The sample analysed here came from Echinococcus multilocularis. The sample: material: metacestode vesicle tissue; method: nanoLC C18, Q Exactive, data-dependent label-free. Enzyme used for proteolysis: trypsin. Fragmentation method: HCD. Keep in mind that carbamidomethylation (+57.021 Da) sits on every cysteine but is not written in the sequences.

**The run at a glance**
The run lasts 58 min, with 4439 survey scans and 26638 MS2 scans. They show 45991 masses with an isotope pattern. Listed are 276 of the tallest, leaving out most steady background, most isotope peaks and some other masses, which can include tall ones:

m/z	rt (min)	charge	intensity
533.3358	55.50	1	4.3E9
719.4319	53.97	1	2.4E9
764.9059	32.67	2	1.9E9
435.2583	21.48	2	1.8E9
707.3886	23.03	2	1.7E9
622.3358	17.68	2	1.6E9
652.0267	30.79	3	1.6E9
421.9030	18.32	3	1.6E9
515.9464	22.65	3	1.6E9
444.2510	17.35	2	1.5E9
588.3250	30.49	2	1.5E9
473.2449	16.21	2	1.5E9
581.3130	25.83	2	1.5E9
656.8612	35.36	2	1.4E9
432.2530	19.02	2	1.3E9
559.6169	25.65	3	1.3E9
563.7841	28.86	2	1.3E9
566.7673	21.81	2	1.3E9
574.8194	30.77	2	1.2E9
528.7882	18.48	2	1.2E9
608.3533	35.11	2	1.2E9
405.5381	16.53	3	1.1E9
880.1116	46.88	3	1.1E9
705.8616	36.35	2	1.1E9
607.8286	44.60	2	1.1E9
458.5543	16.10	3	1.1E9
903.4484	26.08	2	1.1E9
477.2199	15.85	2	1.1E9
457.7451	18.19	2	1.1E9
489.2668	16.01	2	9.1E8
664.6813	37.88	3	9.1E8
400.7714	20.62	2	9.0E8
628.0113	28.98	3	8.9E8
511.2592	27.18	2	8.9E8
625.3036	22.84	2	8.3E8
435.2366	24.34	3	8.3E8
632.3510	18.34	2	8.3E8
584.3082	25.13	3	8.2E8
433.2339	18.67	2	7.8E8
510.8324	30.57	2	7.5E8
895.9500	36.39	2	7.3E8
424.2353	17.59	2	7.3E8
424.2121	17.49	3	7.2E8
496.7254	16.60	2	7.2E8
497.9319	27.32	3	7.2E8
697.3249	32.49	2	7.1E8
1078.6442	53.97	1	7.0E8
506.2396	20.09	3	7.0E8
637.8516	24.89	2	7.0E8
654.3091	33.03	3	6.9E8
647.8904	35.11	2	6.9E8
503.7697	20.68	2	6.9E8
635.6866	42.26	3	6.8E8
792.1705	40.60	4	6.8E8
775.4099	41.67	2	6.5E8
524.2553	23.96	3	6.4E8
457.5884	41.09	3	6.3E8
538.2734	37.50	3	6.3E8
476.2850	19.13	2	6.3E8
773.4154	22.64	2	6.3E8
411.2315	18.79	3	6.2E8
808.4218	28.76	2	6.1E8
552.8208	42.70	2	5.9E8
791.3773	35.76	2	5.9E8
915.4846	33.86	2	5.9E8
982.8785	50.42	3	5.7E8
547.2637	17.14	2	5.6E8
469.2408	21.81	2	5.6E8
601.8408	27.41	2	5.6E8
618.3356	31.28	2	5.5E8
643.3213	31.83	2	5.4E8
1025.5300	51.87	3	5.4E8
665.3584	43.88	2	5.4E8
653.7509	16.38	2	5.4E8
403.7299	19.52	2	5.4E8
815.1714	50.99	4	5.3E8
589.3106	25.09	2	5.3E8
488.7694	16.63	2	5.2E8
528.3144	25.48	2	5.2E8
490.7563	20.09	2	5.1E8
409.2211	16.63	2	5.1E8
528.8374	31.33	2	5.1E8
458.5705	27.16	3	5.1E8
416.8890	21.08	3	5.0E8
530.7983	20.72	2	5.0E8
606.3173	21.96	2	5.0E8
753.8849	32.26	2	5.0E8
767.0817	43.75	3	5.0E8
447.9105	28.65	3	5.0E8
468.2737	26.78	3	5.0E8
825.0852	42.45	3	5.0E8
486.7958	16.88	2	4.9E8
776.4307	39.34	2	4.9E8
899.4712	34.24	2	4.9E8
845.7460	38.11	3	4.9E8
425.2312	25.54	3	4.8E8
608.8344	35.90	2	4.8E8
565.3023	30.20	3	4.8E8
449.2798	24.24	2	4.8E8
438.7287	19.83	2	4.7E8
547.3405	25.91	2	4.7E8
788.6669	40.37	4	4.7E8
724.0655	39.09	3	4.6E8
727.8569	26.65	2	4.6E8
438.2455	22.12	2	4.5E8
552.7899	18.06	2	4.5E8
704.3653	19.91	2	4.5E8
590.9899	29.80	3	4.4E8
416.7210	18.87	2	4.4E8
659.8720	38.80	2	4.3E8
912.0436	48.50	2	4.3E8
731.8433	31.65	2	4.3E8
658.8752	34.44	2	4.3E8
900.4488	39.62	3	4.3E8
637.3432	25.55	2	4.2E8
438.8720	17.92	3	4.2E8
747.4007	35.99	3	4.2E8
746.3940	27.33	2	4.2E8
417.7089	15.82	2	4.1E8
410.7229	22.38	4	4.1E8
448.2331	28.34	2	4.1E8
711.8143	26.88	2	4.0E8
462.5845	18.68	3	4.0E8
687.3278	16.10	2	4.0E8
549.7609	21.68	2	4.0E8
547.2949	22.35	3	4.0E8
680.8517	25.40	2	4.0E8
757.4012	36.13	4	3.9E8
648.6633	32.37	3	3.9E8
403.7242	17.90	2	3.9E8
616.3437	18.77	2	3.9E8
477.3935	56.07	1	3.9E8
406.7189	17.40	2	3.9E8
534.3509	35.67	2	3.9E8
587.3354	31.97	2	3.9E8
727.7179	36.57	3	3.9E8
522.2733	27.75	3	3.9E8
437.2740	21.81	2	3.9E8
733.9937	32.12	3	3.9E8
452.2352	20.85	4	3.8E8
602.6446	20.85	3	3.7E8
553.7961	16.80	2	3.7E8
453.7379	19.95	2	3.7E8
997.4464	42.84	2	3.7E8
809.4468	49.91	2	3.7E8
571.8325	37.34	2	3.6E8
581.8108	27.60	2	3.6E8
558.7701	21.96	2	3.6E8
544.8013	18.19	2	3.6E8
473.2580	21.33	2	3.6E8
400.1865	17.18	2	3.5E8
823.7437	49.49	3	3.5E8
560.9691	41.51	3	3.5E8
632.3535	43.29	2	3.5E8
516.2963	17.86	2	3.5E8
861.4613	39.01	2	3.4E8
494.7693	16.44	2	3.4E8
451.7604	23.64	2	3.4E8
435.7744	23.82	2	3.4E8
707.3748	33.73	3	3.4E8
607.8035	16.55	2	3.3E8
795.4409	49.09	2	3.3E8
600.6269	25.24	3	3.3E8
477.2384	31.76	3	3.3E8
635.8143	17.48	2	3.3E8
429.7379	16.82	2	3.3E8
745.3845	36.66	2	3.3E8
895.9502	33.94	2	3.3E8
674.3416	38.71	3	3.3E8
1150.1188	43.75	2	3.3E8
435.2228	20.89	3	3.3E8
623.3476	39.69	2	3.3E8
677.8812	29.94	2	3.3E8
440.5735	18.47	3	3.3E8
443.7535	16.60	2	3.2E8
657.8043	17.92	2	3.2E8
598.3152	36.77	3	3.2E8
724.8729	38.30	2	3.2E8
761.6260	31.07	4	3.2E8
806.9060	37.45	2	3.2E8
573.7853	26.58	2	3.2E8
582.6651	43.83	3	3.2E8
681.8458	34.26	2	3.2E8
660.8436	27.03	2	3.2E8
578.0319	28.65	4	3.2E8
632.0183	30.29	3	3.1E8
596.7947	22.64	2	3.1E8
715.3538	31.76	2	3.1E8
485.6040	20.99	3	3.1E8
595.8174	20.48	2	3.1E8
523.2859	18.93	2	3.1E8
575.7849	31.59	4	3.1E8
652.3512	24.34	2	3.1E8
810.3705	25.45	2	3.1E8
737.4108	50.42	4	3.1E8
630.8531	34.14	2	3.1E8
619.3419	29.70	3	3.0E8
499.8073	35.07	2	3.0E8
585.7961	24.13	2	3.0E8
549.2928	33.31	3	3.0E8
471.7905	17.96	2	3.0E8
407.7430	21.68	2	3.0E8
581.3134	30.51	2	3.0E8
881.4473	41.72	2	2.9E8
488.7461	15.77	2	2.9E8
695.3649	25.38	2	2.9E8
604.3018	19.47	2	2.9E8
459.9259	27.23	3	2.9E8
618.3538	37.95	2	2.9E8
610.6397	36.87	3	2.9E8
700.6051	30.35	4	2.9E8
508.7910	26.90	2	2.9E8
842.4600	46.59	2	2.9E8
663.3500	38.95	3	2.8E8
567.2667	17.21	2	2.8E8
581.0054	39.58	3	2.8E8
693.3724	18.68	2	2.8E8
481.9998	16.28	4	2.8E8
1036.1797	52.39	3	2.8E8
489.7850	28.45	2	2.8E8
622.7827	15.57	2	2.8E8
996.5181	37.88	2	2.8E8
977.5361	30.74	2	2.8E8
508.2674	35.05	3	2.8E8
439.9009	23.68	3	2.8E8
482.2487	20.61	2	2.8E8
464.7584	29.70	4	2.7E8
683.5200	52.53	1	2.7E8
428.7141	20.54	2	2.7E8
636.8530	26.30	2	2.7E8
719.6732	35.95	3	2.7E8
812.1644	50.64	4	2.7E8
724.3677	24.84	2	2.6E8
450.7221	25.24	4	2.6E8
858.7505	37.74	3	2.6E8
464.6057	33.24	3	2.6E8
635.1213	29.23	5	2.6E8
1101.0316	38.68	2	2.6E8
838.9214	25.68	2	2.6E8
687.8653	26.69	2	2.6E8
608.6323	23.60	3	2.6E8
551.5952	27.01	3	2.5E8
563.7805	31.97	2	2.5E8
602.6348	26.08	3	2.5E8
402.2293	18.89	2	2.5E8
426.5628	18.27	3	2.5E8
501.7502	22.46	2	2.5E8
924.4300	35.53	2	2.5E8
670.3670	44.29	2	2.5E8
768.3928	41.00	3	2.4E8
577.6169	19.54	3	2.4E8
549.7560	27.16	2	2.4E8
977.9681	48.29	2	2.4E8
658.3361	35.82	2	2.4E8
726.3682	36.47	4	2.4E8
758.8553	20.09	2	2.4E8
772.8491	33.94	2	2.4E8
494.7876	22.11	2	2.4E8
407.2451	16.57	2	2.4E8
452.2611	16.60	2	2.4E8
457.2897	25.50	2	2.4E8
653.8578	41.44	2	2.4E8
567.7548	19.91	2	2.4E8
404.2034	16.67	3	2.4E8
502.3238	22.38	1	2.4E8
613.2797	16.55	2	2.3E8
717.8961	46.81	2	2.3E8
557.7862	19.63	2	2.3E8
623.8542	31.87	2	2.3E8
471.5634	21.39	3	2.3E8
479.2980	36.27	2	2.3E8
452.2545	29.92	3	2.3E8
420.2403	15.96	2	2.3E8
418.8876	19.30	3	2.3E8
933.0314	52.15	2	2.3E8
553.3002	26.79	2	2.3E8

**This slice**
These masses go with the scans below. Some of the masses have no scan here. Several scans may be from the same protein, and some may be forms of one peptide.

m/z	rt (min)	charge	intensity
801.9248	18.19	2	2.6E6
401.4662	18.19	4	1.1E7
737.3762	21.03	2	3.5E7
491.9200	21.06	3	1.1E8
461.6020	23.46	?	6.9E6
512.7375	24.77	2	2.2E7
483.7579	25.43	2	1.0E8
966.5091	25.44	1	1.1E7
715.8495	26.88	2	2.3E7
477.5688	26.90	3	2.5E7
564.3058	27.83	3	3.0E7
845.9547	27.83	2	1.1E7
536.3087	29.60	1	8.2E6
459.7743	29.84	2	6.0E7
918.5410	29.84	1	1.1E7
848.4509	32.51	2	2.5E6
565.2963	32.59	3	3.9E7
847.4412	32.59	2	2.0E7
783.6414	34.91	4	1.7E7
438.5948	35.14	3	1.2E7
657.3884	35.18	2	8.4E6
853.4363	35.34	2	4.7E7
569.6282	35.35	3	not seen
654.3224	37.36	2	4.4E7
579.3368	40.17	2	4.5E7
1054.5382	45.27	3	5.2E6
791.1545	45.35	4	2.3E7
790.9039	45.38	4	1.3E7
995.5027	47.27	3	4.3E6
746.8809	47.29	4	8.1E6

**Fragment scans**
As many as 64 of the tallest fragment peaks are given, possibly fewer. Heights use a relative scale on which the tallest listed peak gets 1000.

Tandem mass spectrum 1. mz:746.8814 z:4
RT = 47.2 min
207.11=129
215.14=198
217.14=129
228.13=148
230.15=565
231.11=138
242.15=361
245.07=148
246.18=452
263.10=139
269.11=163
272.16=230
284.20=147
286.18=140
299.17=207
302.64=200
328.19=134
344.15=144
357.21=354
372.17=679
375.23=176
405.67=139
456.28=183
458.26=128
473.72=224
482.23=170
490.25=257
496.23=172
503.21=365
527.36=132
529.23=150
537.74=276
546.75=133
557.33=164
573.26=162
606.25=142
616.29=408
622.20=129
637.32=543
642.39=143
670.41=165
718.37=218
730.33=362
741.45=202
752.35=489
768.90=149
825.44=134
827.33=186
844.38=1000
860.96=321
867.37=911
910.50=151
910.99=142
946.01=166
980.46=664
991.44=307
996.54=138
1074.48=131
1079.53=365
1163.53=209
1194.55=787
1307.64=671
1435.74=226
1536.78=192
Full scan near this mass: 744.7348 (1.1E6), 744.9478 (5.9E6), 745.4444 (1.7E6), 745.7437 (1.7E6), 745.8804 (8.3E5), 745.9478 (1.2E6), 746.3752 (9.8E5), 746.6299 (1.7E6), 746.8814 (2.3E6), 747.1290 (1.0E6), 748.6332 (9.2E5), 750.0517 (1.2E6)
Interpreted peaks: 246.18 = y2, 375.23 = y3, 490.25 = y4, 637.32 = y5, 752.35 = y6, 867.37 = y7, 980.46 = y8, 1079.53 = y9, 1194.55 = y10, 1307.64 = y11, 1435.74 = y12, 718.37 = y12++, 1536.78 = y13, 768.90 = y13++, 825.44 = y14++, 860.96 = y15++, 946.01 = y17++, 996.54 = y18++, 372.17 = b3, 503.21 = b4, 616.29 = b5, 730.33 = b6, 844.38 = b7, 991.44 = b8, 496.23 = b8++, 546.75 = b9++, 1163.53 = b10, 357.21 = y3-H2O, 1074.48 = b9-H2O, 537.74 = b9-H2O++, 573.26 = b10-H2O++, 207.11 = a2, 215.14 = int LT, 228.13 = int IN, 230.15 = int TK, 242.15 = int AVA, 245.07 = int DE, 263.10 = int DF, 269.11 = int HM, 272.16 = int TAV, 284.20 = int VAL, 286.18 = int ALT, 328.19 = int LDV, 344.15 = int LDD, 456.28 = int KLDV, 458.26 = int TKLD
Likeliest peptide: YAHMINNFTAVALTKLDVLDDFDEVK selected as M+2 (0.99)
From: Adenylosuccinate synthetase (EmuJ_001056900, A0A068YL28)

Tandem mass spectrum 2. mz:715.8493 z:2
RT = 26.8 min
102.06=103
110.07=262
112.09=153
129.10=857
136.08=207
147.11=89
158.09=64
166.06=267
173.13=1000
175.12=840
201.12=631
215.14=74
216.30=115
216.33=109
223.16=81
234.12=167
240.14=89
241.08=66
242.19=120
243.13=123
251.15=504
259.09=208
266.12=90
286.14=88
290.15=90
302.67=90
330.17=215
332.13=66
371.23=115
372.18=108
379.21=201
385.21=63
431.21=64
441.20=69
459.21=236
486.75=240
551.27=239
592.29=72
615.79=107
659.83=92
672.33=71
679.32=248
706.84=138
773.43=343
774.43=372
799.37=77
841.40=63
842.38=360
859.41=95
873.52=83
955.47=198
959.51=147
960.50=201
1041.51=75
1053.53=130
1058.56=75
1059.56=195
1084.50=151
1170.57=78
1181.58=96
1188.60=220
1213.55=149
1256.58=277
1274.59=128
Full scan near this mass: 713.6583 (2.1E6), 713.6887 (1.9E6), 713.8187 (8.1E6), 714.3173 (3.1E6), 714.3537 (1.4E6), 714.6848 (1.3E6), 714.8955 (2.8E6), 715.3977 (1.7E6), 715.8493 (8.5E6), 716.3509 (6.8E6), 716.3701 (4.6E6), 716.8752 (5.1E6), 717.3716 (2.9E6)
Interpreted peaks: 175.12 = y1, 290.15 = y2, 859.41 = y6, 486.75 = y7++, 551.27 = y8++, 615.79 = y9++, 672.33 = y10++, 201.12 = b2, 330.17 = b3, 459.21 = b4, 1256.58 = b10, 158.09 = y1-NH3, 592.29 = y4-NH3, 679.32 = y5-NH3, 841.40 = y6-H2O, 842.38 = y6-NH3, 955.47 = y7-NH3, 1084.50 = y8-NH3, 1213.55 = y9-NH3, 441.20 = b4-H2O, 173.13 = a2, 431.21 = a4, 706.84 = precursor-H2O++, 215.14 = int LE-CO, 241.08 = int EE-H2O, 243.13 = int LE, 259.09 = int EE, 372.18 = int LEE, 102.06 = E immonium, 112.09 = R-NH3 immonium, 136.08 = Y immonium
Likeliest peptide: SLEELYSYRDR (0.99)
From: Adenylosuccinate synthetase (EmuJ_001056900, A0A068YL28)

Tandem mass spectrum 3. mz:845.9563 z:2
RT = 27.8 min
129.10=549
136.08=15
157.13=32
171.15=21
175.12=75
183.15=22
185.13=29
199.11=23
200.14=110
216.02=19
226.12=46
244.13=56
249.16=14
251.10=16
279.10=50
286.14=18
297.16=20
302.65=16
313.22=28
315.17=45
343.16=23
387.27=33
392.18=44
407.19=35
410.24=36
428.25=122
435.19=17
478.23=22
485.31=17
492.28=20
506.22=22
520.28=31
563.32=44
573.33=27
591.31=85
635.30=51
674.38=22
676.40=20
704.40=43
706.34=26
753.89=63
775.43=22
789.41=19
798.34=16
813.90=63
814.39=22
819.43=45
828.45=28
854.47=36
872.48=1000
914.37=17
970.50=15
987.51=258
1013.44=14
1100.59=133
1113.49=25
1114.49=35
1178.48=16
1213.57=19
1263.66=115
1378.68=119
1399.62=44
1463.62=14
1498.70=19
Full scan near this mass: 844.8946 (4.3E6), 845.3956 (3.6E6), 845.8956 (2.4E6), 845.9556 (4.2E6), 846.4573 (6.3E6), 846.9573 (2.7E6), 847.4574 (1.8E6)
Interpreted peaks: 175.12 = y1, 387.27 = y3, 573.33 = y5, 674.38 = y6, 775.43 = y7, 872.48 = y8, 987.51 = y9, 1100.59 = y10, 1263.66 = y11, 1378.68 = y12, 753.89 = y13++, 789.41 = y14++, 185.13 = b2, 313.22 = b3, 591.31 = b5, 704.40 = b6, 819.43 = b7, 854.47 = y8-H2O, 410.24 = b4-H2O, 157.13 = a2, 563.32 = a5, 676.40 = a6, 199.11 = int PT, 200.14 = int AK, 244.13 = int KD, 251.10 = int DY-CO, 279.10 = int DY, 286.14 = int GEV, 315.17 = int AKD, 392.18 = int DYI, 407.19 = int KDY, 478.23 = int AKDY, 520.28 = int KDYI, 136.08 = Y immonium
Likeliest peptide: IAKDYIDPTTGEVLR (0.99)
From: Adenylosuccinate synthetase (EmuJ_001056900, A0A068YL28)

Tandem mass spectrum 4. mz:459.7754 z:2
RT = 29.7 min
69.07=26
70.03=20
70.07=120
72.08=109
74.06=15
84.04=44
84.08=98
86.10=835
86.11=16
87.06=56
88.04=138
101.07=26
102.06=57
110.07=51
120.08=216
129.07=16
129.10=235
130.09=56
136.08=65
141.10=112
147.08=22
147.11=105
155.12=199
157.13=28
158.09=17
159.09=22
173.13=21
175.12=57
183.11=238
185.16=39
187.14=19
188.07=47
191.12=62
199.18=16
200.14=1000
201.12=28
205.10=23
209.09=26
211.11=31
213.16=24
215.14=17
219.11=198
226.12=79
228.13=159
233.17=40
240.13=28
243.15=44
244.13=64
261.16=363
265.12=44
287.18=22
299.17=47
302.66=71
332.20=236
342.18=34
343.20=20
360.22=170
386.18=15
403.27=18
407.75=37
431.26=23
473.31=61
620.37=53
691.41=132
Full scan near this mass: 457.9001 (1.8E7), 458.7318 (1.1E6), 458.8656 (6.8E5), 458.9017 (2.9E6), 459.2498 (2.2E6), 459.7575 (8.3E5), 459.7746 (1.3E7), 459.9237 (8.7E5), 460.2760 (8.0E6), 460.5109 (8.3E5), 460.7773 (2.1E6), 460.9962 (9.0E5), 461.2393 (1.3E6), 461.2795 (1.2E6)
Interpreted peaks: 147.11 = y1, 261.16 = y2, 360.22 = y3, 473.31 = y4, 620.37 = y5, 691.41 = y6, 228.13 = b2, 299.17 = b3, 129.10 = y1-H2O, 130.09 = y1-NH3, 243.15 = y2-H2O, 244.13 = y2-NH3, 343.20 = y3-NH3, 211.11 = b2-NH3, 87.06 = a1, 200.14 = a2, 185.16 = int LV-CO, 191.12 = int AF-CO, 213.16 = int LV, 219.11 = int AF, 332.20 = int IAF, 431.26 = int AFLV, 72.08 = V immonium, 84.08 = K-NH3 immonium, 86.10 = L/I immonium, 120.08 = F immonium
Likeliest peptide: NIAFLVNK (0.99)
From: Adenylosuccinate synthetase (EmuJ_001056900, A0A068YL28)

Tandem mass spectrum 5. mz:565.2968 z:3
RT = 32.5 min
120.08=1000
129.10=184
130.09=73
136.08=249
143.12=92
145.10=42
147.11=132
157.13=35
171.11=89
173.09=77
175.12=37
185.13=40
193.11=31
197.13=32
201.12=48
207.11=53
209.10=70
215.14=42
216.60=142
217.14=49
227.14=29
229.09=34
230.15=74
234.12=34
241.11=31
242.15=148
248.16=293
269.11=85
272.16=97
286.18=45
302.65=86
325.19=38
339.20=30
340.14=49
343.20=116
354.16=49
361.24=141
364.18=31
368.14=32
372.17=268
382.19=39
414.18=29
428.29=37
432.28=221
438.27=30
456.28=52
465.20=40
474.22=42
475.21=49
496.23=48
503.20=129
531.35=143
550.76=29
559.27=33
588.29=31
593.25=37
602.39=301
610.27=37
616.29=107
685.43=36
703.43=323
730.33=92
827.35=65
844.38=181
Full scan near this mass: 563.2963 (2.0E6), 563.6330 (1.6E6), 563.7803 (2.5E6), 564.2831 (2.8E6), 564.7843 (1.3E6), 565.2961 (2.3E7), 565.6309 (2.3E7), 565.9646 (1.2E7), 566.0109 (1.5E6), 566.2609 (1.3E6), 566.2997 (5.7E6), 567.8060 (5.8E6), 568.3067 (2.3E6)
Interpreted peaks: 147.11 = y1, 248.16 = y2, 361.24 = y3, 432.28 = y4, 531.35 = y5, 602.39 = y6, 703.43 = y7, 372.17 = b3, 503.20 = b4, 616.29 = b5, 730.33 = b6, 844.38 = b7, 496.23 = b8++, 129.10 = y1-H2O, 130.09 = y1-NH3, 230.15 = y2-H2O, 685.43 = y7-H2O, 354.16 = b3-H2O, 827.35 = b7-NH3, 414.18 = b7-NH3++, 207.11 = a2, 475.21 = a4, 143.12 = int AV-CO, 145.10 = int TA-CO, 157.13 = int AL-CO, 171.11 = int AV, 173.09 = int TA, 185.13 = int AL, 197.13 = int LT-H2O, 209.10 = int AH, 215.14 = int LT, 229.09 = int NN, 241.11 = int HM-CO, 242.15 = int AVA, 269.11 = int HM, 272.16 = int TAV, 286.18 = int ALT, 340.14 = int AHM, 343.20 = int TAVA, 382.19 = int HMI, 120.08 = F immonium, 136.08 = Y immonium
Likeliest peptide: YAHMINNFTAVALTK (0.99)
From: Adenylosuccinate synthetase (EmuJ_001056900, A0A068YL28)

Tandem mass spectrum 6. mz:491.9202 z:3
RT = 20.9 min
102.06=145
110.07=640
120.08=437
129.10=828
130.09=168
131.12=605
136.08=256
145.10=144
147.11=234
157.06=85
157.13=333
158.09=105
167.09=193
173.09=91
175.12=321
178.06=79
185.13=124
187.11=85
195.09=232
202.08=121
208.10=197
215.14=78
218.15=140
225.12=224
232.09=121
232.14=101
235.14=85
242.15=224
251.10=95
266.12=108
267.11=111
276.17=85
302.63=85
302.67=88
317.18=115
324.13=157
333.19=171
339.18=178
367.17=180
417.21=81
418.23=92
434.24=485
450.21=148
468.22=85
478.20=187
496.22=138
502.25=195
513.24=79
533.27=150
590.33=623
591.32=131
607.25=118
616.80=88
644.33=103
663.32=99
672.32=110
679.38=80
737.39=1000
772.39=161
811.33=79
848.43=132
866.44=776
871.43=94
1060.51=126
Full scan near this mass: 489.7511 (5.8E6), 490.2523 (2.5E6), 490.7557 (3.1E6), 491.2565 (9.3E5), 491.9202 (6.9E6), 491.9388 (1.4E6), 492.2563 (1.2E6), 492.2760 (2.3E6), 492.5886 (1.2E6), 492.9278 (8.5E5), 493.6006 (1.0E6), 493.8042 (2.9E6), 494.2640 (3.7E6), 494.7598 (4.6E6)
Interpreted peaks: 175.12 = y1, 232.14 = y2, 333.19 = y3, 434.24 = y4, 590.33 = y6, 737.39 = y7, 866.44 = y8, 502.25 = y9++, 616.80 = y12++, 242.15 = b2, 158.09 = y1-NH3, 417.21 = y4-NH3, 848.43 = y8-H2O, 672.32 = y13-NH3++, 225.12 = b2-NH3, 145.10 = int TA-CO, 167.09 = int GH-CO, 173.09 = int TA, 195.09 = int GH, 266.12 = int AGH, 267.11 = int HE, 324.13 = int GHE, 367.17 = int TAGH, 102.06 = E immonium, 110.07 = H immonium, 120.08 = F immonium
Likeliest peptide: LQTAGHEFGVTTGR (0.99)
From: Adenylosuccinate synthetase (EmuJ_001056900, A0A068YL28)

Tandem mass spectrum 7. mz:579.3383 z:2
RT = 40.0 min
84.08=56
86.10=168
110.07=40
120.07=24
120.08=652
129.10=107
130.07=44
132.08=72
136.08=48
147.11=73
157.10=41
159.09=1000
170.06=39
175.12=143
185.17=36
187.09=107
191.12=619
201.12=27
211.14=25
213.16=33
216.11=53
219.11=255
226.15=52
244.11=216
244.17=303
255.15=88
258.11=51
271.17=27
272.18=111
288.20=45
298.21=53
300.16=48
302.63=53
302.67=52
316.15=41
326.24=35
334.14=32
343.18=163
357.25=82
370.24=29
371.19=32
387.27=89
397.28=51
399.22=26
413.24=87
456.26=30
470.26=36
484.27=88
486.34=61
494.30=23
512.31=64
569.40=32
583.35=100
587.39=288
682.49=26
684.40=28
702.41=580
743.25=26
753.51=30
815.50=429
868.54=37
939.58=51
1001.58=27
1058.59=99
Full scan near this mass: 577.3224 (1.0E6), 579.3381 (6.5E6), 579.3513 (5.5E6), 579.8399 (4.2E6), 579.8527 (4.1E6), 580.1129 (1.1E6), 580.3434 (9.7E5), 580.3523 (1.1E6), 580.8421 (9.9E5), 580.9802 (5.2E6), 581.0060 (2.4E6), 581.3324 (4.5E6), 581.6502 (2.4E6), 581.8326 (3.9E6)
Interpreted peaks: 175.12 = y1, 288.20 = y2, 387.27 = y3, 486.34 = y4, 587.39 = y5, 702.41 = y6, 815.50 = y7, 1001.58 = y8, 1058.59 = y9, 157.10 = b2, 343.18 = b3, 456.26 = b4, 271.17 = y2-NH3, 370.24 = y3-NH3, 684.40 = y6-H2O, 129.10 = a2, 185.17 = int VL-CO, 201.12 = int TV, 213.16 = int VL, 216.11 = int GW-CO, 244.11 = int GW, 316.15 = int DTV, 86.10 = L/I immonium, 159.09 = W immonium
Likeliest peptide: VGWLDTVVLR (0.99)
From: Adenylosuccinate synthetase (EmuJ_001056900, A0A068YL28)

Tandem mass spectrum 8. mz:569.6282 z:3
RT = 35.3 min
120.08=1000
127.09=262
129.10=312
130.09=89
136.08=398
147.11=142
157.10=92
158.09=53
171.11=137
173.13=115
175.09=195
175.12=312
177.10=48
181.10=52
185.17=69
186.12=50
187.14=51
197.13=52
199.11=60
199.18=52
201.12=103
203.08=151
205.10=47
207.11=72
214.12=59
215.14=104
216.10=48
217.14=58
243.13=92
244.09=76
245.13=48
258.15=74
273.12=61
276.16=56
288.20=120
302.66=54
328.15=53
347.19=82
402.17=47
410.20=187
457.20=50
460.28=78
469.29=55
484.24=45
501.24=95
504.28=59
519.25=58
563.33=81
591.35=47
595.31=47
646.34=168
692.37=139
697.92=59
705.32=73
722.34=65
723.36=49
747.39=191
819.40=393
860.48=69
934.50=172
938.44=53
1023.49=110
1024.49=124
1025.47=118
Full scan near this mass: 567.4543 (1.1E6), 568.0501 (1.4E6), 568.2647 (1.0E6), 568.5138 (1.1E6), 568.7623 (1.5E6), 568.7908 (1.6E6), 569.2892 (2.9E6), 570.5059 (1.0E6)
Interpreted peaks: 147.11 = y1, 276.16 = y2, 347.19 = y3, 460.28 = y4, 646.34 = y6, 747.39 = y7, 860.48 = y8, 157.10 = b2, 519.25 = b6, 130.09 = y1-NH3, 258.15 = y2-H2O, 723.36 = y14-NH3++, 501.24 = b6-H2O, 129.10 = a2, 216.10 = int SGA, 273.12 = int GSGA, 328.15 = int PTE, 120.08 = F immonium
Likeliest peptide: VGSGAFPTELTGELAEK selected as M+1 (0.99)
From: Adenylosuccinate synthetase (EmuJ_001056900, A0A068YL28)

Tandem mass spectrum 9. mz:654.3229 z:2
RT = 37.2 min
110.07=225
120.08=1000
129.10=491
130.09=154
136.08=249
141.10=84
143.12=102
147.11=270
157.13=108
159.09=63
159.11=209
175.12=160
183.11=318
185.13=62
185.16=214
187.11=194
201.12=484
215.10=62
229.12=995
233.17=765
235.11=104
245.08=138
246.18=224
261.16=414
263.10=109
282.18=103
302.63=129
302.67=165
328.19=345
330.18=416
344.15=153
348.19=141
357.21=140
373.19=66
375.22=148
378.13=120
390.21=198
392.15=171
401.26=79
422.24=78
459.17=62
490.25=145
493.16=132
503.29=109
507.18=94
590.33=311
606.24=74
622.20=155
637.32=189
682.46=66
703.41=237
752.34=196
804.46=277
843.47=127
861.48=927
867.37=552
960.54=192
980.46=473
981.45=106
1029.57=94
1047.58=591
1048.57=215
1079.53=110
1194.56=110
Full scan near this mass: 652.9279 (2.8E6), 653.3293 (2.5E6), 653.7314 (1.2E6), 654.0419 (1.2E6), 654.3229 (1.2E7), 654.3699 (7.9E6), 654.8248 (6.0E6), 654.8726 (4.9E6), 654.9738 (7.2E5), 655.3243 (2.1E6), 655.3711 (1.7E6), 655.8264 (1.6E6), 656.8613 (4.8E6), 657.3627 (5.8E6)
Interpreted peaks: 147.11 = y1, 246.18 = y2, 375.22 = y3, 490.25 = y4, 637.32 = y5, 752.34 = y6, 867.37 = y7, 980.46 = y8, 1079.53 = y9, 1194.56 = y10, 229.12 = b2, 328.19 = b3, 129.10 = y1-H2O, 130.09 = y1-NH3, 357.21 = y3-H2O, 201.12 = a2, 344.15 = int LDD, 378.13 = int DDF, 392.15 = int FDE, 493.16 = int DDFD, 507.18 = int DFDE, 120.08 = F immonium
Likeliest peptide: LDVLDDFDEVK (0.99)
From: Adenylosuccinate synthetase (EmuJ_001056900, A0A068YL28)
Looks chimeric with: LFSVGTLSLGTGR [z=2] - 175.12 = y1, 261.16 = b2, 348.19 = b3, 390.21 = y4, 503.29 = y5, 590.33 = y6, 703.41 = y7, 804.46 = y8, 861.48 = y9, 960.54 = y10, 1047.58 = y11

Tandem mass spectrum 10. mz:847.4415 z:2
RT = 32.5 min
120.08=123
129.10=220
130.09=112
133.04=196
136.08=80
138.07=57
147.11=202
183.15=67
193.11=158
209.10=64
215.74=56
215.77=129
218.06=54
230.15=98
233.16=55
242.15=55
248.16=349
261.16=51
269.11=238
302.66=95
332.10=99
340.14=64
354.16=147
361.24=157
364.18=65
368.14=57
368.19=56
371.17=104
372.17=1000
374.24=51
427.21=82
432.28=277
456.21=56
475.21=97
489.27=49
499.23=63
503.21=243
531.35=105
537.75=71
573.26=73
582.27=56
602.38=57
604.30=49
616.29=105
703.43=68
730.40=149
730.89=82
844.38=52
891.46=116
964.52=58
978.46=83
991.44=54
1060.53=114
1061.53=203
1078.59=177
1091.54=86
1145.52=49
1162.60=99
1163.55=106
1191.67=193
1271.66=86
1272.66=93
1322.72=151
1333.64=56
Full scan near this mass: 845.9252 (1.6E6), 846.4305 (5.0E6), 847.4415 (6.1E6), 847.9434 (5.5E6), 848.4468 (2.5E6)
Same neutral mass as scan 5, at another charge and at about the same time. The peaks in common include that scan's b7, y1, y2, y3, y4, y5, y6 and y7.
Interpreted peaks: 147.11 = y1, 248.16 = y2, 361.24 = y3, 432.28 = y4, 531.35 = y5, 602.38 = y6, 703.43 = y7, 1078.59 = y10, 1191.67 = y11, 1322.72 = y12, 730.40 = y13++, 372.17 = b3, 503.21 = b4, 616.29 = b5, 844.38 = b7, 991.44 = b8, 1163.55 = b10, 582.27 = b10++, 1333.64 = b12, 129.10 = y1-H2O, 130.09 = y1-NH3, 230.15 = y2-H2O, 354.16 = b3-H2O, 537.75 = b9-H2O++, 1145.52 = b10-H2O, 573.26 = b10-H2O++, 475.21 = a4, 209.10 = int AH, 242.15 = int AVA, 269.11 = int HM, 340.14 = int AHM, 120.08 = F immonium, 136.08 = Y immonium
Likeliest peptide: YAHMINNFTAVALTK (0.99)
From: Adenylosuccinate synthetase (EmuJ_001056900, A0A068YL28)

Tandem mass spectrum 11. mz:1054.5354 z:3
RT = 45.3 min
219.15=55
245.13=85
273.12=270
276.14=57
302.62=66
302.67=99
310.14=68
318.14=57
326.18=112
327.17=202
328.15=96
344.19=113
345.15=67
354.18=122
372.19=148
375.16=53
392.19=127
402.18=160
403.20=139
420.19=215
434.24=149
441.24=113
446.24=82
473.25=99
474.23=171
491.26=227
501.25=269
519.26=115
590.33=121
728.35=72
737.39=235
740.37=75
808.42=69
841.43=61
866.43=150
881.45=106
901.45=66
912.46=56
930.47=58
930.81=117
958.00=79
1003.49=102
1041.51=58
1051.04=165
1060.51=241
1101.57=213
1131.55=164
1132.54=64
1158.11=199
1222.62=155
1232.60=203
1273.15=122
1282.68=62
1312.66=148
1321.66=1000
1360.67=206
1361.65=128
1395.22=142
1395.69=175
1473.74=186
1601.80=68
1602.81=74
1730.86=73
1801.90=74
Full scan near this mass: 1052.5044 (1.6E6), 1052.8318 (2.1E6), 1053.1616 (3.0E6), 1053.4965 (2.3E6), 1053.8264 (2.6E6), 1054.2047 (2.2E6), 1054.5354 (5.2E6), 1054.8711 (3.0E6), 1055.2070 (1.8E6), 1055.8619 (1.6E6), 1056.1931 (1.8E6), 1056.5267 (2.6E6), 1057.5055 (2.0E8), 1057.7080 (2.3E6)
Interpreted peaks: 434.24 = y4, 590.33 = y6, 737.39 = y7, 866.43 = y8, 1003.49 = y9, 1131.55 = y11, 1232.60 = y12, 1360.67 = y13, 1473.74 = y14, 1730.86 = y16, 1801.90 = y17, 901.45 = y17++, 958.00 = y18++, 1101.57 = y21++, 1158.11 = y22++, 1222.62 = y23++, 1273.15 = y24++, 1321.66 = y25++, 1395.22 = y26++, 372.19 = b5, 519.26 = b6, 1060.51 = b11, 1051.04 = b21++, 1312.66 = y25-H2O++, 354.18 = b5-H2O, 501.25 = b6-H2O, 491.26 = a6, 245.13 = int FP, 273.12 = int GSGA, 276.14 = int GAF, 310.14 = int PTE-H2O, 328.15 = int PTE
Likeliest peptide: VGSGAFPTELTGELAEKLQTAGHEFGVTTGR selected as M+1 (0.99)
From: Adenylosuccinate synthetase (EmuJ_001056900, A0A068YL28)

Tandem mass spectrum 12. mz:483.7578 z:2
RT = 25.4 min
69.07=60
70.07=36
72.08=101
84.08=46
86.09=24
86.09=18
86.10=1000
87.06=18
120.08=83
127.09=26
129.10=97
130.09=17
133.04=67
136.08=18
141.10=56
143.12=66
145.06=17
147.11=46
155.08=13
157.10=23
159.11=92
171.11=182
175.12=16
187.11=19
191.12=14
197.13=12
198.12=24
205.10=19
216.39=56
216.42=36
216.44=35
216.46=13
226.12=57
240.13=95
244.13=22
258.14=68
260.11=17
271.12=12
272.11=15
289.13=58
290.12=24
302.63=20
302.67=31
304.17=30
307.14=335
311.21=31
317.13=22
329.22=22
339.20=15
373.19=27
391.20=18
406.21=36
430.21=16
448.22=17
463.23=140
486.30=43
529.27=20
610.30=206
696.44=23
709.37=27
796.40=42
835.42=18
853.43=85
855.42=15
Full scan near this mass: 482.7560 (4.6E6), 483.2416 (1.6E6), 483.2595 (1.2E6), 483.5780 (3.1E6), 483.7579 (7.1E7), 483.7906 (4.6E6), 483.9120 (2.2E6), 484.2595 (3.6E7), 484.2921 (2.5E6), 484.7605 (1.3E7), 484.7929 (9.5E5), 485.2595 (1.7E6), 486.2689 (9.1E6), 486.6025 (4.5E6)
Interpreted peaks: 147.11 = y1, 307.14 = y2, 406.21 = y3, 463.23 = y4, 610.30 = y5, 709.37 = y6, 796.40 = y7, 853.43 = y8, 171.11 = b2, 258.14 = b3, 129.10 = y1-H2O, 130.09 = y1-NH3, 289.13 = y2-H2O, 290.12 = y2-NH3, 240.13 = b3-H2O, 339.20 = b4-H2O, 143.12 = a2, 145.06 = int GS, 157.10 = int GV, 159.11 = int SV-CO, 187.11 = int SV, 205.10 = int FG, 226.12 = int GSV-H2O, 244.13 = int GSV, 260.11 = int VC, 304.17 = int VFG, 317.13 = int GVC, 391.20 = int GSVF, 72.08 = V immonium, 84.08 = K-NH3 immonium, 86.10 = L/I immonium, 120.08 = F immonium, 133.04 = C(cam) immonium
Likeliest peptide: IGSVFGVCK (0.99)
From: Adenylosuccinate synthetase (EmuJ_001056900, A0A068YL28)

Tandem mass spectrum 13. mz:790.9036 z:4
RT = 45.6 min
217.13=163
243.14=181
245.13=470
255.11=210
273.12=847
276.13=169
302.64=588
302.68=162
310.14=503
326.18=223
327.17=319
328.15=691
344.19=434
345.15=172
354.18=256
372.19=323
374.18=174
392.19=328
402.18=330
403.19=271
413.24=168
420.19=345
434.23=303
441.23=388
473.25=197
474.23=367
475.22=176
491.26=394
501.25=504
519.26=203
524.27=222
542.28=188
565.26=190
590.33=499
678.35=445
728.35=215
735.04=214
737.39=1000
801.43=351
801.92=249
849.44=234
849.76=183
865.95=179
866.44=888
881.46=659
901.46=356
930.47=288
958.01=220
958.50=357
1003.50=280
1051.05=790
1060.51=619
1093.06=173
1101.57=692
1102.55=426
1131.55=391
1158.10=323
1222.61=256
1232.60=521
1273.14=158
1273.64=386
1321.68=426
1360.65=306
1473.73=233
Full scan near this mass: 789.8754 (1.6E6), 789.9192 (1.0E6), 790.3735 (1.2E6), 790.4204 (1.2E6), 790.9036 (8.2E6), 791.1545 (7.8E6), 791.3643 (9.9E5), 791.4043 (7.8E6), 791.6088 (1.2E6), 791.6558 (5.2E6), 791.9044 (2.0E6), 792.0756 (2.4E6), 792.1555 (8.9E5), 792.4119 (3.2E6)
Against scan 6, the neutral mass is about 1686.85 Da heavier. Recurring here: that scan's y4, y6, y7 and y8.
Interpreted peaks: 434.23 = y4, 590.33 = y6, 737.39 = y7, 866.44 = y8, 1003.50 = y9, 354.18 = y10+++, 1131.55 = y11, 1232.60 = y12, 1360.65 = y13, 1473.73 = y14, 801.43 = y15++, 865.95 = y16++, 901.46 = y17++, 958.01 = y18++, 1101.57 = y21++, 1158.10 = y22++, 1222.61 = y23++, 1273.14 = y24++, 1321.68 = y25++, 881.46 = y25+++, 930.47 = y26+++, 372.19 = b5, 519.26 = b6, 1060.51 = b11, 1051.05 = b21++, 1093.06 = y21-NH3++, 501.25 = b6-H2O, 344.19 = a5, 491.26 = a6, 217.13 = int FP-CO, 243.14 = int EL, 245.13 = int FP, 273.12 = int GSGA, 276.13 = int GAF, 310.14 = int PTE-H2O, 328.15 = int PTE, 441.23 = int PTEL, 475.22 = int FPTE, 542.28 = int PTELT, 958.50 = y18++ isotope, 1273.64 = y24++ isotope
Likeliest peptide: VGSGAFPTELTGELAEKLQTAGHEFGVTTGR (0.99)
From: Adenylosuccinate synthetase (EmuJ_001056900, A0A068YL28)

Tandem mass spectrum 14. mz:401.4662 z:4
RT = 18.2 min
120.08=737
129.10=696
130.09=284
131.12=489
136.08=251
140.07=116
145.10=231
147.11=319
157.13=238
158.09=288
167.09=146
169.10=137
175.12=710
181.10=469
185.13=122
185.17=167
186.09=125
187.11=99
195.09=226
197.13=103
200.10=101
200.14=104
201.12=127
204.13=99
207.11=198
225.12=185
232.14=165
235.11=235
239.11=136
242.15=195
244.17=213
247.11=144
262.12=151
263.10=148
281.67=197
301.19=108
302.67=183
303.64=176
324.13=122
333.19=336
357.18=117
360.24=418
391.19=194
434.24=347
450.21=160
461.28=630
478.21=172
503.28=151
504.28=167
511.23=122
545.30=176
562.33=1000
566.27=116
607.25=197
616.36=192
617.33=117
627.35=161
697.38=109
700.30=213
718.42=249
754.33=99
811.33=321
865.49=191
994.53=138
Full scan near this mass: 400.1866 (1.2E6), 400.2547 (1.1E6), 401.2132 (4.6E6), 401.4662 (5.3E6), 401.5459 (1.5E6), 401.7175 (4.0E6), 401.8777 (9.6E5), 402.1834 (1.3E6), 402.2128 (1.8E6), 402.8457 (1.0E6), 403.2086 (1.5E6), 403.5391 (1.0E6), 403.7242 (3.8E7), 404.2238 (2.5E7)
Interpreted peaks: 147.11 = y1, 360.24 = y3, 461.28 = y4, 562.33 = y5, 281.67 = y5++, 718.42 = y7, 865.49 = y8, 994.53 = y9, 242.15 = b2, 129.10 = y1-H2O, 130.09 = y1-NH3, 545.30 = y5-NH3, 225.12 = b2-NH3, 324.13 = int GHE, 120.08 = F immonium
Likeliest peptide: LQTAGHEFGVTTGRK selected as M+1 (0.99)
From: Adenylosuccinate synthetase (EmuJ_001056900, A0A068YL28)

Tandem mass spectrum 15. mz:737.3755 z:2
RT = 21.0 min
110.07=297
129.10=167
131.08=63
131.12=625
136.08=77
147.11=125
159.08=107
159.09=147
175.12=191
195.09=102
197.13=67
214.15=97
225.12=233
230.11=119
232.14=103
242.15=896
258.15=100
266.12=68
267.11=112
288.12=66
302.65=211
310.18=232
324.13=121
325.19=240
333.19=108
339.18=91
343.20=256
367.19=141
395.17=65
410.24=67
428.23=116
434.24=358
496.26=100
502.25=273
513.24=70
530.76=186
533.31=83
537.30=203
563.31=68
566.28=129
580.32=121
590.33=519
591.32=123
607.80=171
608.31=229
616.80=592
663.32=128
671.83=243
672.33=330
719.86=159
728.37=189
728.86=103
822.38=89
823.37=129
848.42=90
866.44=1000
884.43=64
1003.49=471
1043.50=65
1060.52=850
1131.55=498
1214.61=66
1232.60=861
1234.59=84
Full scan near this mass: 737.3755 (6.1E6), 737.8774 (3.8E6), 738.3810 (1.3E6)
The same neutral mass as scan 6, in a different charge state and at about the same time. The peaks in common include that scan's y1, y2, y3, y4, y6, y8, y9++ and y12++.
Interpreted peaks: 175.12 = y1, 232.14 = y2, 333.19 = y3, 434.24 = y4, 533.31 = y5, 590.33 = y6, 866.44 = y8, 1003.49 = y9, 502.25 = y9++, 1060.52 = y10, 530.76 = y10++, 1131.55 = y11, 566.28 = y11++, 1232.60 = y12, 616.80 = y12++, 242.15 = b2, 343.20 = b3, 884.43 = b8, 848.42 = y8-H2O, 1043.50 = y10-NH3, 607.80 = y12-H2O++, 671.83 = y13-H2O++, 672.33 = y13-NH3++, 225.12 = b2-NH3, 325.19 = b3-H2O, 214.15 = a2, 728.37 = precursor-H2O++, 728.86 = precursor-NH3++, 131.08 = int TG-CO, 159.08 = int TG, 195.09 = int GH, 230.11 = int QT, 258.15 = int GVT, 266.12 = int AGH, 267.11 = int HE, 324.13 = int GHE, 395.17 = int AGHE, 110.07 = H immonium, 608.31 = y12-H2O++ isotope
Likeliest peptide: LQTAGHEFGVTTGR (0.99)
From: Adenylosuccinate synthetase (EmuJ_001056900, A0A068YL28)

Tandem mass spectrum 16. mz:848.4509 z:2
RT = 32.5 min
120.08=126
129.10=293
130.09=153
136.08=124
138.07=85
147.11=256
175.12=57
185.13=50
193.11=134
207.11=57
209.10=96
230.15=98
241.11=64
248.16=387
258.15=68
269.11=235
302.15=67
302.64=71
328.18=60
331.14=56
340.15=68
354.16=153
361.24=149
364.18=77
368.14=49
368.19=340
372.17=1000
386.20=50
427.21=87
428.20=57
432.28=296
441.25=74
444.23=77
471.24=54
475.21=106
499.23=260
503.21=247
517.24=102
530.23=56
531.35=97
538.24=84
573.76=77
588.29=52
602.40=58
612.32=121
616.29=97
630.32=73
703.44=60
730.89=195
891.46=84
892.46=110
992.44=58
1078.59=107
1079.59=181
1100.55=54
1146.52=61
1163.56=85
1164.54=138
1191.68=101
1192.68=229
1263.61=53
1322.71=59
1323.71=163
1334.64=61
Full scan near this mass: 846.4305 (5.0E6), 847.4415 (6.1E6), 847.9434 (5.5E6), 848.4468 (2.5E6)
Interpreted peaks: 147.11 = y1, 248.16 = y2, 361.24 = y3, 432.28 = y4, 531.35 = y5, 1078.59 = y10, 1191.68 = y11, 1322.71 = y12, 372.17 = b3, 503.21 = b4, 616.29 = b5, 129.10 = y1-H2O, 130.09 = y1-NH3, 230.15 = y2-H2O, 354.16 = b3-H2O, 207.11 = a2, 475.21 = a4, 185.13 = int AL, 209.10 = int AH, 241.11 = int HM-CO, 269.11 = int HM, 340.15 = int AHM, 120.08 = F immonium, 136.08 = Y immonium, 1079.59 = y10 isotope, 1192.68 = y11 isotope, 1323.71 = y12 isotope
Likeliest peptide: YAHMINNFTAVALTK selected as M+2 (0.85)
From: Adenylosuccinate synthetase (EmuJ_001056900, A0A068YL28)

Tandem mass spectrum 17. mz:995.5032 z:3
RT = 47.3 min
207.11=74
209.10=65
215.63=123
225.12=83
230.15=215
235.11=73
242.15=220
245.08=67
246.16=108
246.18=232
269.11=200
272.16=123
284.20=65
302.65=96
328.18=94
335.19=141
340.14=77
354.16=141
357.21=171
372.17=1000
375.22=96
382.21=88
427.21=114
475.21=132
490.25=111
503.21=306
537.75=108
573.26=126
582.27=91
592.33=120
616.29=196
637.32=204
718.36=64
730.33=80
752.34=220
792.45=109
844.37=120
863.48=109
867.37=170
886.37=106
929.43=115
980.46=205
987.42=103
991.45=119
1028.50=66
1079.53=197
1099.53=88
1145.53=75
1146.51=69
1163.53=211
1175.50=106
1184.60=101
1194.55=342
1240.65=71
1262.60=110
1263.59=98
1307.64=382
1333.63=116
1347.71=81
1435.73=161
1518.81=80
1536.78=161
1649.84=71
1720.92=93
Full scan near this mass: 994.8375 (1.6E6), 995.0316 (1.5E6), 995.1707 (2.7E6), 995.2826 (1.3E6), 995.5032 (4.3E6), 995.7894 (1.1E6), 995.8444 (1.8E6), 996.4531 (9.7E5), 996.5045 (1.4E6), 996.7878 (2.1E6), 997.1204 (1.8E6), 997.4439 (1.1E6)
Interpreted peaks: 246.18 = y2, 375.22 = y3, 490.25 = y4, 637.32 = y5, 752.34 = y6, 867.37 = y7, 980.46 = y8, 1079.53 = y9, 1194.55 = y10, 1307.64 = y11, 1435.73 = y12, 718.36 = y12++, 1536.78 = y13, 1720.92 = y15, 1240.65 = y22++, 235.11 = b2, 372.17 = b3, 503.21 = b4, 616.29 = b5, 730.33 = b6, 844.37 = b7, 991.45 = b8, 1163.53 = b10, 582.27 = b10++, 1262.60 = b11, 1333.63 = b12, 357.21 = y3-H2O, 354.16 = b3-H2O, 537.75 = b9-H2O++, 1146.51 = b10-NH3, 573.26 = b10-H2O++, 207.11 = a2, 475.21 = a4, 209.10 = int AH, 230.15 = int TK, 242.15 = int AVA, 245.08 = int DE, 269.11 = int HM, 272.16 = int TAV, 284.20 = int VAL, 340.14 = int AHM
Likeliest peptide: YAHMINNFTAVALTKLDVLDDFDEVK selected as M+2 (0.99)
From: Adenylosuccinate synthetase (EmuJ_001056900, A0A068YL28)

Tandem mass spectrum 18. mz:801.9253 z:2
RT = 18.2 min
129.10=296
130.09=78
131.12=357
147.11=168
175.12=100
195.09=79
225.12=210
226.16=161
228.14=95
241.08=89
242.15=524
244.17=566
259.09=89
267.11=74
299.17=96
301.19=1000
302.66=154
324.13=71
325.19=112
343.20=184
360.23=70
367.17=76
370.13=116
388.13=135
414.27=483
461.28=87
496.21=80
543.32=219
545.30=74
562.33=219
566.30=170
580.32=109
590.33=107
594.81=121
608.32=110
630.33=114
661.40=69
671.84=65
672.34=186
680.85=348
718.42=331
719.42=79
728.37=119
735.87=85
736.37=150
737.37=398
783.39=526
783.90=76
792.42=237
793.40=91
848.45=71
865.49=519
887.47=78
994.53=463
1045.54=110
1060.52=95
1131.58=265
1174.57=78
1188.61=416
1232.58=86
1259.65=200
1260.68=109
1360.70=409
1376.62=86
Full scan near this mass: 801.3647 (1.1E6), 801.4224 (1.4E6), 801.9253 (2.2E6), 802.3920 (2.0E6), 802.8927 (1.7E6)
Interpreted peaks: 147.11 = y1, 360.23 = y3, 461.28 = y4, 562.33 = y5, 661.40 = y6, 718.42 = y7, 865.49 = y8, 994.53 = y9, 1131.58 = y10, 566.30 = y10++, 1188.61 = y11, 594.81 = y11++, 1259.65 = y12, 630.33 = y12++, 1360.70 = y13, 680.85 = y13++, 242.15 = b2, 343.20 = b3, 608.32 = b6, 728.37 = b14++, 129.10 = y1-H2O, 130.09 = y1-NH3, 545.30 = y5-NH3, 848.45 = y8-NH3, 671.84 = y13-H2O++, 672.34 = y13-NH3++, 735.87 = y14-H2O++, 736.37 = y14-NH3++, 225.12 = b2-NH3, 325.19 = b3-H2O, 580.32 = a6, 792.42 = precursor-H2O++, 195.09 = int GH, 267.11 = int HE, 324.13 = int GHE, 367.17 = int TAGH
Likeliest peptide: LQTAGHEFGVTTGRK selected as M+1 (0.99)
From: Adenylosuccinate synthetase (EmuJ_001056900, A0A068YL28)

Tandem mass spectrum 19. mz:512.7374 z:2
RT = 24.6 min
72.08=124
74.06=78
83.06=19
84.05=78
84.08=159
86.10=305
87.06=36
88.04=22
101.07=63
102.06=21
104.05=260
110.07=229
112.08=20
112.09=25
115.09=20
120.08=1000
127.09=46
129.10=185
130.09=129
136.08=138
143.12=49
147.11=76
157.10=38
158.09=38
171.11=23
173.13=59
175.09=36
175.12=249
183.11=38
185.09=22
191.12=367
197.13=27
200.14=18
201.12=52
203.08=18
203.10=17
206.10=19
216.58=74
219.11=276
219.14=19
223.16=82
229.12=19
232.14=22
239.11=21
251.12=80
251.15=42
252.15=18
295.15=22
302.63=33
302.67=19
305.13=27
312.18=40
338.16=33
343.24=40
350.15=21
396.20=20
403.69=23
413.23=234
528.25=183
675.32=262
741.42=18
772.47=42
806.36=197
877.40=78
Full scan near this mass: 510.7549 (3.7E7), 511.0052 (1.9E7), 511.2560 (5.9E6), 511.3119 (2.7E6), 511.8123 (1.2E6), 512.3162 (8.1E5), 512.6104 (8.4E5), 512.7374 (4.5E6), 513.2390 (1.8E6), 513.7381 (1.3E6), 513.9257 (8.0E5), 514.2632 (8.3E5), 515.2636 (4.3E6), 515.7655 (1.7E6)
Interpreted peaks: 175.12 = y1, 312.18 = y2, 413.23 = y3, 528.25 = y4, 675.32 = y5, 338.16 = y5++, 806.36 = y6, 403.69 = y6++, 877.40 = y7, 219.11 = b2, 350.15 = b3, 158.09 = y1-NH3, 295.15 = y2-NH3, 396.20 = y3-NH3, 191.12 = a2, 175.09 = int AM-CO, 203.08 = int AM, 239.11 = int TH, 74.06 = T immonium, 88.04 = D immonium, 104.05 = M immonium, 110.07 = H immonium, 112.09 = R-NH3 immonium, 120.08 = F immonium
Likeliest peptide: FAMFDTHR (0.99)
From: Adenylosuccinate synthetase (EmuJ_001056900, A0A068YL28)

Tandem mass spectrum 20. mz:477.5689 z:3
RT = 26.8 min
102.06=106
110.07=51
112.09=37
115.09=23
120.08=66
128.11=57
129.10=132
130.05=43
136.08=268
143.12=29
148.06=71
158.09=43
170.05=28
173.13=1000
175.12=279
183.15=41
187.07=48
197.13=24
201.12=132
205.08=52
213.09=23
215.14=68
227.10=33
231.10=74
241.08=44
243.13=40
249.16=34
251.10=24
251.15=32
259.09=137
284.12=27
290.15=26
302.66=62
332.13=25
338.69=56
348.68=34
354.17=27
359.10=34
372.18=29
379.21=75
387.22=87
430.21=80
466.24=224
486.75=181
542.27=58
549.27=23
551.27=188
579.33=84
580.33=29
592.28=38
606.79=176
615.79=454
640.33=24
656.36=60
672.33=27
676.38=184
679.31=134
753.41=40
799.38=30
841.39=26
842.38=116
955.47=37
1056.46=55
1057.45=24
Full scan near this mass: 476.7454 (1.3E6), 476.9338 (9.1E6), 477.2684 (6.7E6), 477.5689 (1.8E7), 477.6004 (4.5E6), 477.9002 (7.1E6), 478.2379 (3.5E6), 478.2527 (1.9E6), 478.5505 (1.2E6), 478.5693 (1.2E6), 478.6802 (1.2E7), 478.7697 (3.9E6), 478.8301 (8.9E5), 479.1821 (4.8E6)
Same neutral mass as scan 2, at another charge and at about the same time. Recurring here: that scan's b2, y1, y2, y7++, y8++, y9++ and y10++.
Interpreted peaks: 175.12 = y1, 290.15 = y2, 348.68 = y5++, 430.21 = y6++, 486.75 = y7++, 551.27 = y8++, 615.79 = y9++, 672.33 = y10++, 201.12 = b2, 158.09 = y1-NH3, 592.28 = y4-NH3, 679.31 = y5-NH3, 842.38 = y6-NH3, 955.47 = y7-NH3, 542.27 = y8-H2O++, 606.79 = y9-H2O++, 173.13 = a2, 215.14 = int LE-CO, 231.10 = int EE-CO, 241.08 = int EE-H2O, 243.13 = int LE, 251.10 = int YS, 259.09 = int EE, 354.17 = int LEE-H2O, 372.18 = int LEE, 102.06 = E immonium, 112.09 = R-NH3 immonium, 136.08 = Y immonium
Likeliest peptide: SLEELYSYRDR (0.99)
From: Adenylosuccinate synthetase (EmuJ_001056900, A0A068YL28)

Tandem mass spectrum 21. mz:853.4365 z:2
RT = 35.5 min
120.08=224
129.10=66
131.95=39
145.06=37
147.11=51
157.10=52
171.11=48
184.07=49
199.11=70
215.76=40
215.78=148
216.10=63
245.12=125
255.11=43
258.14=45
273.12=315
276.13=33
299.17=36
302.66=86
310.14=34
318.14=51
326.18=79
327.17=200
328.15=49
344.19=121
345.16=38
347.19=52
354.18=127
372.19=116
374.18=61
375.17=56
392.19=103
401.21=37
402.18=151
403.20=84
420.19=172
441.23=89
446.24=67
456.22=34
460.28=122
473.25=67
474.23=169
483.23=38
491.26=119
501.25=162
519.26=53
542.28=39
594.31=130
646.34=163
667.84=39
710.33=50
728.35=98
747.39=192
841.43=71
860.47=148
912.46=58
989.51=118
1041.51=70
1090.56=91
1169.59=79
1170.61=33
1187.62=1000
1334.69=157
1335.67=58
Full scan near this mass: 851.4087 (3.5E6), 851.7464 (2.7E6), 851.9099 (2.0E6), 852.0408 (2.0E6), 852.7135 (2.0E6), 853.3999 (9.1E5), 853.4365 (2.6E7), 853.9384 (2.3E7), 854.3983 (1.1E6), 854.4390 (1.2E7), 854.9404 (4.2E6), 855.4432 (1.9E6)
Relative to scan 13, this peptide measures about 1454.73 Da lighter. The peaks in common include that scan's b5 and b6. Shifted by that mass, divided by the ion's charge: that scan's y25++ to 594.31 (y11++ here).
Interpreted peaks: 147.11 = y1, 347.19 = y3, 460.28 = y4, 646.34 = y6, 747.39 = y7, 860.47 = y8, 989.51 = y9, 1090.56 = y10, 1187.62 = y11, 594.31 = y11++, 1334.69 = y12, 667.84 = y12++, 157.10 = b2, 372.19 = b5, 519.26 = b6, 258.14 = y2-H2O, 1169.59 = y11-H2O, 1170.61 = y11-NH3, 354.18 = b5-H2O, 501.25 = b6-H2O, 129.10 = a2, 344.19 = a5, 491.26 = a6, 145.06 = int GS, 171.11 = int PT-CO, 199.11 = int PT, 216.10 = int SGA, 273.12 = int GSGA, 310.14 = int PTE-H2O, 328.15 = int PTE, 441.23 = int PTEL, 542.28 = int PTELT, 120.08 = F immonium
Likeliest peptide: VGSGAFPTELTGELAEK (0.99)
From: Adenylosuccinate synthetase (EmuJ_001056900, A0A068YL28)

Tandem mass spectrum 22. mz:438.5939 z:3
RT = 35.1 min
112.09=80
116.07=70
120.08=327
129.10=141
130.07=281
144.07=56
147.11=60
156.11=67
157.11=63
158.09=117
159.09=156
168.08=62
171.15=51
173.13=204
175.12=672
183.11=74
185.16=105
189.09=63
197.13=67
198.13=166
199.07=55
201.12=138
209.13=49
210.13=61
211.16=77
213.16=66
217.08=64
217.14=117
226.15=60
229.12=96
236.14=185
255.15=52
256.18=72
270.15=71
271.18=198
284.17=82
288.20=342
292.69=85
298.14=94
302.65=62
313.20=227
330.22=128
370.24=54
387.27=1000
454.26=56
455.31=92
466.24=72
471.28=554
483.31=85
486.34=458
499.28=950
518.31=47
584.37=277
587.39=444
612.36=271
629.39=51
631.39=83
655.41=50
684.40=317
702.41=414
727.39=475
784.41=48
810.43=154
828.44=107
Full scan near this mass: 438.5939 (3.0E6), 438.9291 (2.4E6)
Relative to scan 7, this peptide measures about 156.10 Da heavier. Recurring here: that scan's y1, y2, y3, y4, y5 and y6. Moved by the same mass: that scan's b2 to 313.20 (b3 here), b3 to 499.28 (b4 here), b4 to 612.36 (b5 here).
Interpreted peaks: 175.12 = y1, 288.20 = y2, 387.27 = y3, 486.34 = y4, 587.39 = y5, 702.41 = y6, 256.18 = b2, 313.20 = b3, 499.28 = b4, 612.36 = b5, 727.39 = b6, 828.44 = b7, 157.11 = y1-H2O, 158.09 = y1-NH3, 271.18 = y2-NH3, 370.24 = y3-NH3, 684.40 = y6-H2O, 120.08 = b2-NH3++, 810.43 = b7-H2O, 471.28 = a4, 584.37 = a5, 173.13 = int TV-CO, 183.11 = int TV-H2O, 185.16 = int VL-CO, 189.09 = int DT-CO, 199.07 = int DT-H2O, 201.12 = int TV, 213.16 = int VL, 217.08 = int DT, 229.12 = int LD, 112.09 = R-NH3 immonium, 159.09 = W immonium
Likeliest peptide: RVGWLDTVVLR (0.99)
From: Adenylosuccinate synthetase (EmuJ_001056900, A0A068YL28)

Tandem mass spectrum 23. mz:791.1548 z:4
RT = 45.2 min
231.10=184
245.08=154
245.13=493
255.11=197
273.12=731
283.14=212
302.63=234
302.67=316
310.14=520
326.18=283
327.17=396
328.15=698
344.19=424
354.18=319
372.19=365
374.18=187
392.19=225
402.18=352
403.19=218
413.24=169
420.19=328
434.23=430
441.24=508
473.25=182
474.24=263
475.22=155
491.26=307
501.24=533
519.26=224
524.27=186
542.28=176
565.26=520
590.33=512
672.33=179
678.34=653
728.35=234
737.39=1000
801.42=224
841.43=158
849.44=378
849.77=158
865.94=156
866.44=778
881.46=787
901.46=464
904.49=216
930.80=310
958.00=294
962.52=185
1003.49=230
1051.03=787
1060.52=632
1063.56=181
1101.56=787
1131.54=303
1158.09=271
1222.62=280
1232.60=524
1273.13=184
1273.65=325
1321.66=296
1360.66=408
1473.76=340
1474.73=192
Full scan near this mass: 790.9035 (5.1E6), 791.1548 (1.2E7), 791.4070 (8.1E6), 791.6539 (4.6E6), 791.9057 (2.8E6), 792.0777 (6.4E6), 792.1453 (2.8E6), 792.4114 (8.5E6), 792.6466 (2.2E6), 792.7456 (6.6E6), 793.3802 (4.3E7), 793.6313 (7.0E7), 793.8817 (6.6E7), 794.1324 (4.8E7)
Interpreted peaks: 434.23 = y4, 590.33 = y6, 737.39 = y7, 866.44 = y8, 1003.49 = y9, 354.18 = y10+++, 1131.54 = y11, 1232.60 = y12, 1360.66 = y13, 1473.76 = y14, 801.42 = y15++, 865.94 = y16++, 901.46 = y17++, 958.00 = y18++, 1101.56 = y21++, 1158.09 = y22++, 1222.62 = y23++, 1273.13 = y24++, 1321.66 = y25++, 881.46 = y25+++, 372.19 = b5, 519.26 = b6, 1060.52 = b11, 1051.03 = b21++, 672.33 = y13-NH3++, 283.14 = b4-H2O, 501.24 = b6-H2O, 344.19 = a5, 491.26 = a6, 231.10 = int TE, 245.13 = int FP, 273.12 = int GSGA, 310.14 = int PTE-H2O, 328.15 = int PTE, 441.24 = int PTEL, 475.22 = int FPTE, 542.28 = int PTELT
Likeliest peptide: VGSGAFPTELTGELAEKLQTAGHEFGVTTGR selected as M+1 (0.99)
From: Adenylosuccinate synthetase (EmuJ_001056900, A0A068YL28)

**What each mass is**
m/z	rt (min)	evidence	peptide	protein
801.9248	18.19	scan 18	LQTAGHEFGVTTGRK selected as M+1	Adenylosuccinate synthetase (A0A068YL28)
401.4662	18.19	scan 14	LQTAGHEFGVTTGRK selected as M+1	Adenylosuccinate synthetase (A0A068YL28)
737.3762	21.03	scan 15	LQTAGHEFGVTTGR	Adenylosuccinate synthetase (A0A068YL28)
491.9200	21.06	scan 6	LQTAGHEFGVTTGR	Adenylosuccinate synthetase (A0A068YL28)
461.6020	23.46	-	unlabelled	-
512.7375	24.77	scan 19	FAMFDTHR	Adenylosuccinate synthetase (A0A068YL28)
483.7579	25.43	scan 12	IGSVFGVCK	Adenylosuccinate synthetase (A0A068YL28)
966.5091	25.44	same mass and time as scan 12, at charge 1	IGSVFGVCK	Adenylosuccinate synthetase (A0A068YL28)
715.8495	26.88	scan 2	SLEELYSYRDR	Adenylosuccinate synthetase (A0A068YL28)
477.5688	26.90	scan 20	SLEELYSYRDR	Adenylosuccinate synthetase (A0A068YL28)
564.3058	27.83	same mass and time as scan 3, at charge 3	IAKDYIDPTTGEVLR	Adenylosuccinate synthetase (A0A068YL28)
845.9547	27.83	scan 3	IAKDYIDPTTGEVLR	Adenylosuccinate synthetase (A0A068YL28)
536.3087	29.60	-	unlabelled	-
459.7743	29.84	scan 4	NIAFLVNK	Adenylosuccinate synthetase (A0A068YL28)
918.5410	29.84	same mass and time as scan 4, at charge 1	NIAFLVNK	Adenylosuccinate synthetase (A0A068YL28)
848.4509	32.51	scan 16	YAHMINNFTAVALTK selected as M+2	Adenylosuccinate synthetase (A0A068YL28)
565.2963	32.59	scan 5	YAHMINNFTAVALTK	Adenylosuccinate synthetase (A0A068YL28)
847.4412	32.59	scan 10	YAHMINNFTAVALTK	Adenylosuccinate synthetase (A0A068YL28)
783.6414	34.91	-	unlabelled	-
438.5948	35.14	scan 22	RVGWLDTVVLR	Adenylosuccinate synthetase (A0A068YL28)
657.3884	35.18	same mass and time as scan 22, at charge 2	RVGWLDTVVLR	Adenylosuccinate synthetase (A0A068YL28)
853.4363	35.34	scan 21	VGSGAFPTELTGELAEK	Adenylosuccinate synthetase (A0A068YL28)
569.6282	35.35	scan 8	VGSGAFPTELTGELAEK selected as M+1	Adenylosuccinate synthetase (A0A068YL28)
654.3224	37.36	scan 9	LDVLDDFDEVK	Adenylosuccinate synthetase (A0A068YL28)
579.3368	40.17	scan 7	VGWLDTVVLR	Adenylosuccinate synthetase (A0A068YL28)
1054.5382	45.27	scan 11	VGSGAFPTELTGELAEKLQTAGHEFGVTTGR selected as M+1	Adenylosuccinate synthetase (A0A068YL28)
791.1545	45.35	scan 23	VGSGAFPTELTGELAEKLQTAGHEFGVTTGR selected as M+1	Adenylosuccinate synthetase (A0A068YL28)
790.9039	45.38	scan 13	VGSGAFPTELTGELAEKLQTAGHEFGVTTGR	Adenylosuccinate synthetase (A0A068YL28)
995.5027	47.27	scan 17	YAHMINNFTAVALTKLDVLDDFDEVK selected as M+2	Adenylosuccinate synthetase (A0A068YL28)
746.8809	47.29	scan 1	YAHMINNFTAVALTKLDVLDDFDEVK selected as M+2	Adenylosuccinate synthetase (A0A068YL28)

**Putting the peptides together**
- Scans 1, 2, 3, 4, 5, 6, 7, 8, 9, 10, 11, 12, 13, 14, 15, 16, 17, 18, 19, 20, 21, 22 and 23: 14 peptides of Adenylosuccinate synthetase (EmuJ_001056900, A0A068YL28). These scans cover residues 176-186, 193-208, 250-258, 264-295 and 297-348 of its 443 residues.